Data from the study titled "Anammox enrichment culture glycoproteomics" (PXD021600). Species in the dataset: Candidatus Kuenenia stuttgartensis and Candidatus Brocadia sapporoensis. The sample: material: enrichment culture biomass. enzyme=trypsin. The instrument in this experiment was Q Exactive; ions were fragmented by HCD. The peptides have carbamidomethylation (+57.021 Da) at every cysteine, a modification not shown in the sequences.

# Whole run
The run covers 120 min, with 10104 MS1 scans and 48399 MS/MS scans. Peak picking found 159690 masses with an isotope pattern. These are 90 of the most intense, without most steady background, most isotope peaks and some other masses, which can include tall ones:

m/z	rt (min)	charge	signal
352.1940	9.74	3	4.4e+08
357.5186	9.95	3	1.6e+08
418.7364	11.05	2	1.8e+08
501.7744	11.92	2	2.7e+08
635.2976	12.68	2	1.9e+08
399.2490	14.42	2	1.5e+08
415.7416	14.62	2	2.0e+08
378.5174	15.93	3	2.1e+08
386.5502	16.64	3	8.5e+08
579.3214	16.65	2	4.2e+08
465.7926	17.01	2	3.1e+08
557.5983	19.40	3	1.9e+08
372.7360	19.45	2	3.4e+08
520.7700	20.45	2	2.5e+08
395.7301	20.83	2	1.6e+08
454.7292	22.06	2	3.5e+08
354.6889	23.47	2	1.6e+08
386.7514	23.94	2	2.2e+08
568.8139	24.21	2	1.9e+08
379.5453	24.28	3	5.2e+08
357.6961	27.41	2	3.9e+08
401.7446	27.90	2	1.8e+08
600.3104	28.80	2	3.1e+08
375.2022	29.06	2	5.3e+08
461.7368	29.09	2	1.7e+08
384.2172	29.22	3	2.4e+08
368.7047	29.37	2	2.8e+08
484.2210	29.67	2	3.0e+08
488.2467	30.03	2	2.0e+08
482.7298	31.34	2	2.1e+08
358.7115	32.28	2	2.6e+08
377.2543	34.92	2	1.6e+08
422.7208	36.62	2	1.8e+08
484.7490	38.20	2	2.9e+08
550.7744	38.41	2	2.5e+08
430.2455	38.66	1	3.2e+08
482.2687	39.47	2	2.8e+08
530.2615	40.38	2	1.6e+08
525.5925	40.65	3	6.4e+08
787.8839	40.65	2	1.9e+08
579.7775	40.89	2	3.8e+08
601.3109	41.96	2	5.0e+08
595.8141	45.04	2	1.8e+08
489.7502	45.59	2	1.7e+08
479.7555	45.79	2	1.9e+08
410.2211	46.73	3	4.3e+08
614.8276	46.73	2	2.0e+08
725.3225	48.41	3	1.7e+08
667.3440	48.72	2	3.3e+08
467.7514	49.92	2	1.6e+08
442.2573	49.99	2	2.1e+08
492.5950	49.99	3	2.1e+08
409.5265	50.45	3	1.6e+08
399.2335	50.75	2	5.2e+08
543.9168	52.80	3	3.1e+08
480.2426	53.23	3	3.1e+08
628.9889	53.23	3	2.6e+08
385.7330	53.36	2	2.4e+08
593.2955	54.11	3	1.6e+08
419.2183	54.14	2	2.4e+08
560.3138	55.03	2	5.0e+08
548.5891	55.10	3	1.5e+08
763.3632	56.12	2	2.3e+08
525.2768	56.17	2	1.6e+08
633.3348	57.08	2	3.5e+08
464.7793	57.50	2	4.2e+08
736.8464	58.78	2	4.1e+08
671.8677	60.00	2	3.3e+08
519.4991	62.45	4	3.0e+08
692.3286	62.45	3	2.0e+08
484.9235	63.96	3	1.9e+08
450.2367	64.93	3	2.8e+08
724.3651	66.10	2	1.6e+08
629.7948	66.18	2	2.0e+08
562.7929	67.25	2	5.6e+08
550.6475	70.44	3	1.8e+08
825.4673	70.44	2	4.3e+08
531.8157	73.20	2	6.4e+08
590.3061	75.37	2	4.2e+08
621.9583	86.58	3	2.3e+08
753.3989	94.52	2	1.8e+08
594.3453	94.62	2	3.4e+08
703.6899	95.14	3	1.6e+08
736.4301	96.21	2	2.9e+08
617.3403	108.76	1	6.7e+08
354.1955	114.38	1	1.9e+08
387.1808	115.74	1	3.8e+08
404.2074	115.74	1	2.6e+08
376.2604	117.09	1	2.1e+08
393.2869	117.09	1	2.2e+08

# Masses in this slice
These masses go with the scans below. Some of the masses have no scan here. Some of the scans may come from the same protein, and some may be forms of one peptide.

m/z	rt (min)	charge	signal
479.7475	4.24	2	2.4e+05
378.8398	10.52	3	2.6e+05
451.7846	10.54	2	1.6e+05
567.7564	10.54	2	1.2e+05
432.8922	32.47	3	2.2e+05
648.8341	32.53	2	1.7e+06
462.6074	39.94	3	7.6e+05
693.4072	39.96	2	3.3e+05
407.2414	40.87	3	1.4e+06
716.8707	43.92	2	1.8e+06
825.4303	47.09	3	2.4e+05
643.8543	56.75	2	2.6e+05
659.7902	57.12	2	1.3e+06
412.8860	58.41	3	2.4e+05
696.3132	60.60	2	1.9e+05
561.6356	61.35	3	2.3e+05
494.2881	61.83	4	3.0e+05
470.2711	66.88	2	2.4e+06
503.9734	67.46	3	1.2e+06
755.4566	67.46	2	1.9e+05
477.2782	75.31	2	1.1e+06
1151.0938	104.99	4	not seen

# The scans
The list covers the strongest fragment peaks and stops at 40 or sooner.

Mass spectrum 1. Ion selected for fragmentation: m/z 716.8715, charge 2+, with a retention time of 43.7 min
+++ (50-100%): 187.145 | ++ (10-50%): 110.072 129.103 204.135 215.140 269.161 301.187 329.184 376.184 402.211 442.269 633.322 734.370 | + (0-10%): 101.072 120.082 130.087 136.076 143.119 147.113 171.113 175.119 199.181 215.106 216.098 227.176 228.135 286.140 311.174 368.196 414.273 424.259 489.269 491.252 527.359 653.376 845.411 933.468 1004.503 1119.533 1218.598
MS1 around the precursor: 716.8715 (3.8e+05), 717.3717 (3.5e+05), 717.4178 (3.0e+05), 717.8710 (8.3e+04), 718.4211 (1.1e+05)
Candidate peptides:
* TIVDAAQTGSIGDGK - 0.99
What each peak is: 147.113 y_1, 204.135 y_2, 376.184 y_4, 489.269 y_5, 633.322 y_7, 734.370 y_8, 933.468 y_10, 1004.503 y_11, 1119.533 y_12, 1218.598 y_13, 215.140 b_2, 129.103 y_1-H2O, 130.087 y_1-NH3, 187.145 a_2, 143.119 internal-IG-CO, 171.113 internal-IG, 286.140 internal-VDA, 101.072 Imm-Q

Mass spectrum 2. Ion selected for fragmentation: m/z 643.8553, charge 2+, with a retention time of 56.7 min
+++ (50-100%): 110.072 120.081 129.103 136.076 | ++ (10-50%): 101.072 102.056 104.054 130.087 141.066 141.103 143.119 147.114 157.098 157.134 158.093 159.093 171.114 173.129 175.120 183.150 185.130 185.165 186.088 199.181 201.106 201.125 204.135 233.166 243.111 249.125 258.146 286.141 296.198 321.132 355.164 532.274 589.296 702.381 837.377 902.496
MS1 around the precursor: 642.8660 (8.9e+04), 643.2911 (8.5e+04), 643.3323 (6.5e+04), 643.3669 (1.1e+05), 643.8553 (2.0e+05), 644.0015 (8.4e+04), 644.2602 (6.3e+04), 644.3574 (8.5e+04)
Candidate peptides:
* GDIVSIIGPSGSGK - 0.98
What each peak is: 147.114 y_1, 204.135 y_2, 532.274 y_6, 589.296 y_7, 702.381 y_8, 902.496 y_10, 286.141 b_3, 129.103 y_1-H2O, 130.087 y_1-NH3, 258.146 a_3

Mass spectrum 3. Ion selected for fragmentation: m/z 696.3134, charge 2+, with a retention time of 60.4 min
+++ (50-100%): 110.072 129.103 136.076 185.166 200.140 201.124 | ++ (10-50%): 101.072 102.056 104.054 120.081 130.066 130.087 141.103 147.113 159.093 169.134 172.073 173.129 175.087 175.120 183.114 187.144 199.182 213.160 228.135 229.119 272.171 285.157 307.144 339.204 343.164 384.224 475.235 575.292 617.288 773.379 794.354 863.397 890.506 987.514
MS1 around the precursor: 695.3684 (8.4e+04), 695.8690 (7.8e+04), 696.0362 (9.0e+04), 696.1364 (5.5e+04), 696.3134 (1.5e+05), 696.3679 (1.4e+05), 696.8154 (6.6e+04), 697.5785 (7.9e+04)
Candidate peptides:
* DINWVECPACK - 0.99
What each peak is: 147.113 y_1, 307.144 y_2, 475.235 y_4, 229.119 b_2, 343.164 b_3, 129.103 y_1-H2O, 130.087 y_1-NH3, 201.124 a_2, 102.056 Imm-E, 159.093 Imm-W

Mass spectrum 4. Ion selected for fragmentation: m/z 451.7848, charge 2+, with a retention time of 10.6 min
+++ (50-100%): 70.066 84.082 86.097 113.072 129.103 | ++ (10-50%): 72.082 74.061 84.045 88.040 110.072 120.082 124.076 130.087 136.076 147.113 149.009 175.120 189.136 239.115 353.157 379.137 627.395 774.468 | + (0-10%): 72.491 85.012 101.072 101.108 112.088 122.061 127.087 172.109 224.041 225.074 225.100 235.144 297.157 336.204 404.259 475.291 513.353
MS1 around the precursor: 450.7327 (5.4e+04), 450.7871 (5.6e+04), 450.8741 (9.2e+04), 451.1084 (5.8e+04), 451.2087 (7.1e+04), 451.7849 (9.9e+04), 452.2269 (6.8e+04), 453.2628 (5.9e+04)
Candidate peptides:
* KFNPLKR - 0.80
What each peak is: 175.120 y_1, 513.353 y_4, 627.395 y_5, 774.468 y_6, 101.108 a_1, 70.066 Imm-P, 84.082 Imm-K-NH3, 86.097 Imm-L/I, 112.088 Imm-R-NH3, 120.082 Imm-F

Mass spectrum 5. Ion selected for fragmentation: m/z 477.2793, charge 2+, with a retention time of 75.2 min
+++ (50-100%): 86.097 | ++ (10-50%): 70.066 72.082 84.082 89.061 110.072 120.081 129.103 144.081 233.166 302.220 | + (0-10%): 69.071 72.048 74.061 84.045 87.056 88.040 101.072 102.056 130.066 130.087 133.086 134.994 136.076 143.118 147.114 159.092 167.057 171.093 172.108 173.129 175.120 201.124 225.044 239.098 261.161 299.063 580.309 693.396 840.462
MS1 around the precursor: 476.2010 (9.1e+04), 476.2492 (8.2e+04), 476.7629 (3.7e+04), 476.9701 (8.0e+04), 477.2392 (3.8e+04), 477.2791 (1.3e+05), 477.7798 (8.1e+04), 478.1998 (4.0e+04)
Candidate peptides:
* IFIYDIR[+14.0157] - 0.75
* IFIYD[+14.0157]IR - 0.05
What each peak is for the first candidate: 302.220 y_2, 580.309 y_4, 693.396 y_5, 840.462 y_6, 261.161 b_2, 172.108 y_1-NH3, 233.166 a_2, 86.097 Imm-L/I, 88.040 Imm-D, 120.081 Imm-F, 136.076 Imm-Y

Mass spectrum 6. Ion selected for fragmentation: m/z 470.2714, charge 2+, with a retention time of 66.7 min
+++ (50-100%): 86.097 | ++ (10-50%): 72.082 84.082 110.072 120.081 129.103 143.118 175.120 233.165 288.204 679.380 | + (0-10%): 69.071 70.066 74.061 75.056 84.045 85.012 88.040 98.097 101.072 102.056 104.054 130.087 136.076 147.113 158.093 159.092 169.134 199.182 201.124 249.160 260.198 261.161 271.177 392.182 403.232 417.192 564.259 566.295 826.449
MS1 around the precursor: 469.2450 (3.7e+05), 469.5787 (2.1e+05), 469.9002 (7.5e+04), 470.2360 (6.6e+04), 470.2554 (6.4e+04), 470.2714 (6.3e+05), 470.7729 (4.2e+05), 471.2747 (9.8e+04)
Candidate peptides:
* IFIYDIR - 0.99
What each peak is: 175.120 y_1, 288.204 y_2, 403.232 y_3, 566.295 y_4, 679.380 y_5, 826.449 y_6, 261.161 b_2, 158.093 y_1-NH3, 271.177 y_2-NH3, 233.165 a_2, 392.182 internal-IYD, 86.097 Imm-L/I, 88.040 Imm-D, 120.081 Imm-F, 136.076 Imm-Y

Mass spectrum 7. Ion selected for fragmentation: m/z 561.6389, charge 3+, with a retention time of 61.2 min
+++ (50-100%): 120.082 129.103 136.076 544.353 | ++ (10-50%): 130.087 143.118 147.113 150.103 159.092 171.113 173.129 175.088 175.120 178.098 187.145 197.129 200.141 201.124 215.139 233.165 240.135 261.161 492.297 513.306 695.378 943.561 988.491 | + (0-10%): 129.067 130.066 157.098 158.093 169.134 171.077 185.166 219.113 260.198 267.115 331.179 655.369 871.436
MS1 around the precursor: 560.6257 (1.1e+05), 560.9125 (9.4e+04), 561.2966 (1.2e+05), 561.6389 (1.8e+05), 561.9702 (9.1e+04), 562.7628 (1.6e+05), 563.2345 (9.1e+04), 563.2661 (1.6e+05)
Candidate peptides:
* KWFLDANLYEQKK - 0.35
What each peak is: 147.113 y_1, 695.378 y_5, 158.093 b_2(2+), 129.103 y_1-H2O, 130.087 y_1-NH3, 120.082 Imm-F, 136.076 Imm-Y, 159.092 Imm-W

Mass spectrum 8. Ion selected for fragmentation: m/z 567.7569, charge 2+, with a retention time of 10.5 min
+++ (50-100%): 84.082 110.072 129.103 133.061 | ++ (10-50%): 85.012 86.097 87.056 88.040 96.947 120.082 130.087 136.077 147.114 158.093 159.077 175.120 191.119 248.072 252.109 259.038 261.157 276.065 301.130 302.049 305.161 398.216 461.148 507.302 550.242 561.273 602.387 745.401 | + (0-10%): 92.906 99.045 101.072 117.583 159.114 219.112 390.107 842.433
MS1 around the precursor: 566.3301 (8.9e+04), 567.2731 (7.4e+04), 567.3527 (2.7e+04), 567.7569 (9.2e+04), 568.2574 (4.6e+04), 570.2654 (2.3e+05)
Candidate peptides:
* DCNAIYHNK - 0.99
What each peak is: 147.114 y_1, 261.157 y_2, 398.216 y_3, 561.273 y_4, 745.401 y_6, 276.065 b_2, 390.107 b_3, 461.148 b_4, 129.103 y_1-H2O, 130.087 y_1-NH3, 88.040 a_1, 248.072 a_2, 84.082 Imm-K-NH3, 86.097 Imm-L/I, 87.056 Imm-N, 110.072 Imm-H, 136.077 Imm-Y

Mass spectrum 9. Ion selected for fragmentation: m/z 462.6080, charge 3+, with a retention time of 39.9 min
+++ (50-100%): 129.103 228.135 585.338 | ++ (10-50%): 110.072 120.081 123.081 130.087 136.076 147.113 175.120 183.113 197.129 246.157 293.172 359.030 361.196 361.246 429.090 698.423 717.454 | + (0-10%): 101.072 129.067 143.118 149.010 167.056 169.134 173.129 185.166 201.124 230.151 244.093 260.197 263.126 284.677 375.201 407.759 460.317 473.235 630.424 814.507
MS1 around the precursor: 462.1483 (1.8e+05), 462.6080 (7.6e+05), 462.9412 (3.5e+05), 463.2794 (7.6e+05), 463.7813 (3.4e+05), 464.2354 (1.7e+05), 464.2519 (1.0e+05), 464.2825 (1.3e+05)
Candidate peptides:
* TKENVPSGIVTLK - 0.99
What each peak is: 147.113 y_1, 260.197 y_2, 361.246 y_3, 460.317 y_4, 630.424 y_6, 717.454 y_7, 814.507 y_8, 407.759 y_8(2+), 230.151 b_2, 473.235 b_4, 129.103 y_1-H2O, 130.087 y_1-NH3
Probably co-isolated: GAVIPLEAR/2 at m/z 463.28, with 129.067 b_2, 175.120 y_1, 228.135 b_3, 246.157 y_2, 375.201 y_3, 585.338 y_5, 698.423 y_6

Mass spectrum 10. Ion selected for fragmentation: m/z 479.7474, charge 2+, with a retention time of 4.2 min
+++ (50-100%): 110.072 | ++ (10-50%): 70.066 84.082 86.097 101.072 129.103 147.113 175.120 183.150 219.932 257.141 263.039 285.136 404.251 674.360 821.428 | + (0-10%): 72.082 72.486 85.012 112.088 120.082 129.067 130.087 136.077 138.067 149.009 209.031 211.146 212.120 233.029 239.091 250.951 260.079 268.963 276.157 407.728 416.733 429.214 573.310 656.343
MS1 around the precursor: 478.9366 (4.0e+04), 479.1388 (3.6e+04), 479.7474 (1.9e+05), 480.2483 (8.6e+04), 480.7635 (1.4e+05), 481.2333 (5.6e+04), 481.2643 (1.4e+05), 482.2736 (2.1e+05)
Candidate peptides:
* HFTANAAAR - 0.85
What each peak is: 175.120 y_1, 573.310 y_6, 674.360 y_7, 821.428 y_8, 285.136 b_2, 656.343 y_7-H2O, 257.141 a_2, 110.072 Imm-H, 112.088 Imm-R-NH3, 120.082 Imm-F

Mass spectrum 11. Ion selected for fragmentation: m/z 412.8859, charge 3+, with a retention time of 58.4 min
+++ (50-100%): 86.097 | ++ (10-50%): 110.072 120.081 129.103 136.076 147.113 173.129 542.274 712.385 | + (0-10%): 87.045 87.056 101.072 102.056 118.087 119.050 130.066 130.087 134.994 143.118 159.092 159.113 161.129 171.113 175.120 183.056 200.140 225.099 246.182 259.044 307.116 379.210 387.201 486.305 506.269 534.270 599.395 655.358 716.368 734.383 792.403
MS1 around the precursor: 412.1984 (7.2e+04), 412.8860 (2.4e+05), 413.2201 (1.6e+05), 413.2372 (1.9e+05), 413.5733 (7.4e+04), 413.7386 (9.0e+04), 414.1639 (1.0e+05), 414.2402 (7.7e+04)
Candidate peptides:
* TREFLSHFTV - 0.90
What each peak is: 118.087 y_1, 387.201 b_3, 534.270 b_4, 734.383 b_6, 716.368 b_6-H2O, 506.269 a_4, 225.099 internal-SH, 86.097 Imm-L/I, 102.056 Imm-E, 110.072 Imm-H, 120.081 Imm-F

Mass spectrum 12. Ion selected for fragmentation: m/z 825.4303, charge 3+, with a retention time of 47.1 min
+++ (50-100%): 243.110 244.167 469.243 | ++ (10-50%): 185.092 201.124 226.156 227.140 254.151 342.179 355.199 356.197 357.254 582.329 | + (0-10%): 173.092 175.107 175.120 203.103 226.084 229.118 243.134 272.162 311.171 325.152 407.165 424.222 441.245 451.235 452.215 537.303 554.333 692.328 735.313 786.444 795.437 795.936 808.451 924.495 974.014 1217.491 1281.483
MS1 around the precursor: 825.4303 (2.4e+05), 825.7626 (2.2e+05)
Candidate peptides: not identified

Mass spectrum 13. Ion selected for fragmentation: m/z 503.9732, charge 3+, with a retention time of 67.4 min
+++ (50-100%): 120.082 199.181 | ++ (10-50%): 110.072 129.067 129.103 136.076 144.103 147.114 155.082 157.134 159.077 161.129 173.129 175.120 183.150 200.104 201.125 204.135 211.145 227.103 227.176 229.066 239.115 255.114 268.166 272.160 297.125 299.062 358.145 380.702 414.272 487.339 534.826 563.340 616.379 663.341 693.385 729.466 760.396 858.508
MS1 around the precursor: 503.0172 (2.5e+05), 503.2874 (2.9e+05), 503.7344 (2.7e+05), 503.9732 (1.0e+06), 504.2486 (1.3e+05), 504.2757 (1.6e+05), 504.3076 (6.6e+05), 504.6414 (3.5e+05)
Candidate peptides:
* ILGTGPIELEALRK - 0.99
What each peak is: 147.114 y_1, 487.339 y_4, 616.379 y_5, 729.466 y_6, 858.508 y_7, 534.826 y_9(2+), 563.340 y_10(2+), 227.176 b_2, 129.103 y_1-H2O, 199.181 a_2, 268.166 internal-GPI, 272.160 internal-LGT

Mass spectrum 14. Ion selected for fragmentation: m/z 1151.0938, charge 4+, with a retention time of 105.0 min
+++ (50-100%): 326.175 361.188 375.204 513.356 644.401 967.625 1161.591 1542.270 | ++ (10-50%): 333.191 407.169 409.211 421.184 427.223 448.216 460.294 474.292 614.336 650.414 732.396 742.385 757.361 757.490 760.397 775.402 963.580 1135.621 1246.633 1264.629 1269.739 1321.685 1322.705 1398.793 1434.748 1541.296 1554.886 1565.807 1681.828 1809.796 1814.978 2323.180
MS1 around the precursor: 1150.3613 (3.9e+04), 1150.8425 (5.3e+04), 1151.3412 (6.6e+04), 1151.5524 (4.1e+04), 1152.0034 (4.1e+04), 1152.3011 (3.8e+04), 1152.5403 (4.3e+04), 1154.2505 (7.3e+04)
Candidate peptides: unassigned

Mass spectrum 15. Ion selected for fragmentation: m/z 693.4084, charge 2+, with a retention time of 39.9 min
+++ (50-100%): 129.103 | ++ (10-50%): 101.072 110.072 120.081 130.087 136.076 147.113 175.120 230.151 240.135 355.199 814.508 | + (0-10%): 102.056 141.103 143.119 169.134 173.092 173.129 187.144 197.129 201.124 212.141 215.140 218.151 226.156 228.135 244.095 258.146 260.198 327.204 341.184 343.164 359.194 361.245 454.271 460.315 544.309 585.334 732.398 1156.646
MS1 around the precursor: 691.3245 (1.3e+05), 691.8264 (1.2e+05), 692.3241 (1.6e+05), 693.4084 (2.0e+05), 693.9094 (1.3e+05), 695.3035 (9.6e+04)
The same neutral mass as scan 9, in a different charge state and at about the same time. The peaks in common include that scan's b_2, y_1, y_2, y_3, y_4 and y_8.
Candidate peptides:
* TKENVPSGIVTLK - 0.99
What each peak is: 147.113 y_1, 260.198 y_2, 361.245 y_3, 460.315 y_4, 814.508 y_8, 230.151 b_2, 359.194 b_3, 129.103 y_1-H2O, 130.087 y_1-NH3, 212.141 b_2-H2O, 341.184 b_3-H2O, 240.135 internal-SGI-H2O, 258.146 internal-SGI, 343.164 internal-ENV, 355.199 internal-PSGI, 454.271 internal-PSGIV, 102.056 Imm-E

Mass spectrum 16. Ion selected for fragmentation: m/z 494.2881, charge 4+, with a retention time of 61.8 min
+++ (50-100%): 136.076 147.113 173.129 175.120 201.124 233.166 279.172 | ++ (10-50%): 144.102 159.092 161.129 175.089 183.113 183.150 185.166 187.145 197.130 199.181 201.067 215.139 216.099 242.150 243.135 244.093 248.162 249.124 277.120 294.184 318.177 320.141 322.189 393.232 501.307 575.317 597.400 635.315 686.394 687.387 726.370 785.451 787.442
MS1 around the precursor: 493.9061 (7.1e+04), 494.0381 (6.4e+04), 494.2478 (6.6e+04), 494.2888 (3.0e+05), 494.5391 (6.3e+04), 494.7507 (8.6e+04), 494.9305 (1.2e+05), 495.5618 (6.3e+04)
Candidate peptides: none found

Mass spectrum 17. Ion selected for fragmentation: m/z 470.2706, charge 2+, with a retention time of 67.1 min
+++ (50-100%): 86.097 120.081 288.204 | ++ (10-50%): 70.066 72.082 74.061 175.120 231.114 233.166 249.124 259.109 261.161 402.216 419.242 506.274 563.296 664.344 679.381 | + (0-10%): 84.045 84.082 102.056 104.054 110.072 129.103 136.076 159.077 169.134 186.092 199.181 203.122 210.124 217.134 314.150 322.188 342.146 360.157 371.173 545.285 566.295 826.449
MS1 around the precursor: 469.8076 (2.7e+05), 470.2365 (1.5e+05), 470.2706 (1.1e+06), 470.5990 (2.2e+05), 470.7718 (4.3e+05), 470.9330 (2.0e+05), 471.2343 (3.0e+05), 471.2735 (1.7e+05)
The same precursor as scan 6 and at about the same time. Recurring here: scan 6's b_2, y_1, y_2, y_4, y_5 and y_6.
Candidate peptides:
* IFIYDIR - 0.98
What each peak is: 175.120 y_1, 288.204 y_2, 566.295 y_4, 679.381 y_5, 826.449 y_6, 261.161 b_2, 233.166 a_2, 86.097 Imm-L/I, 120.081 Imm-F, 136.076 Imm-Y

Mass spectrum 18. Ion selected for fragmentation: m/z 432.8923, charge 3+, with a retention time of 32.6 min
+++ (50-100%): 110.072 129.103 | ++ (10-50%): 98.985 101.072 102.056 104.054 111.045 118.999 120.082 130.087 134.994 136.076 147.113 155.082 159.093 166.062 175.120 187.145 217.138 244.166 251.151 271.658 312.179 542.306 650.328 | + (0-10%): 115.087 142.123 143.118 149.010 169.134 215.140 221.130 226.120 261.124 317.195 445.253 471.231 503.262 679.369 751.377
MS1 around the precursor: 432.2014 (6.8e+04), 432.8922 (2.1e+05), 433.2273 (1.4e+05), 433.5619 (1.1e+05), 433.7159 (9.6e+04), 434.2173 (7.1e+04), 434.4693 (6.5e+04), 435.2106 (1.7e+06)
Candidate peptides:
* IHAENDPYLPK - 0.90
What each peak is: 147.113 y_1, 244.166 y_2, 251.151 b_2, 226.120 b_4(2+), 129.103 y_1-H2O, 130.087 y_1-NH3, 102.056 Imm-E, 110.072 Imm-H, 136.076 Imm-Y

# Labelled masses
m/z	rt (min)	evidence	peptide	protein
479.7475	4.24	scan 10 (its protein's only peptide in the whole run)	HFTANAAAR	tfdD (rests on one peptide)
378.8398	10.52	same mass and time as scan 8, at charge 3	DCNAIYHNK	trim
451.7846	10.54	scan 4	KFNPLKR (uncertain)	trim, if the peptide is right
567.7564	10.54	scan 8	DCNAIYHNK	trim
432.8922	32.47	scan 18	IHAENDPYLPK	trim
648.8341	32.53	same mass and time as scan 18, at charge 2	IHAENDPYLPK	trim
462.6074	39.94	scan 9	TKENVPSGIVTLK	trim
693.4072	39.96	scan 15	TKENVPSGIVTLK	trim
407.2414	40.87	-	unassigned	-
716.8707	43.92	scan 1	TIVDAAQTGSIGDGK	nrp
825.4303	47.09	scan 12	unassigned	-
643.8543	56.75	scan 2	GDIVSIIGPSGSGK	glnQ
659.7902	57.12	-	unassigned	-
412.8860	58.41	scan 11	TREFLSHFTV	glnQ
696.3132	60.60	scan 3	DINWVECPACK	trim
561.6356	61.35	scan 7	KWFLDANLYEQKK (only a guess)	trim, if the peptide is right
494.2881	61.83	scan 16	unassigned	-
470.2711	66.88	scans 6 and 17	IFIYDIR	nrp
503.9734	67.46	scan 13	ILGTGPIELEALRK	Sensor protein FixL (Q1PXZ6)
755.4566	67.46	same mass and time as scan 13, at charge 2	ILGTGPIELEALRK	Sensor protein FixL (Q1PXZ6)
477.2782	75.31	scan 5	IFIYDIR[+14.0157] (uncertain)	nrp, if the peptide is right
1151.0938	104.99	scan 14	unassigned	-

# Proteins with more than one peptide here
- Scans 1, 6 and 17: 2 peptides of Strongly similar to nitrogen regulatory protein P-II (nrp, Q1PX04, Kuenenia stuttgartiensis). These scans cover residues 79-100 of its 115 residues. Scan 5 may belong here too.
- Scans 2 and 11: 2 peptides of Glutamine transport ATP-binding protein GlnQ (glnQ, A0A2C9CKD4, Kuenenia stuttgartiensis). These scans cover residues 27-40 and 242-251 of its 251 residues.
- Scans 3, 8, 9, 15 and 18: 4 peptides of Putative T-cell receptor interacting molecule (TRIM) (trim, Q1PXH7, Kuenenia stuttgartiensis). These scans cover residues 15-25, 36-44, 61-71 and 73-85 of its 168 residues. Scans 4 and 7 may belong here too.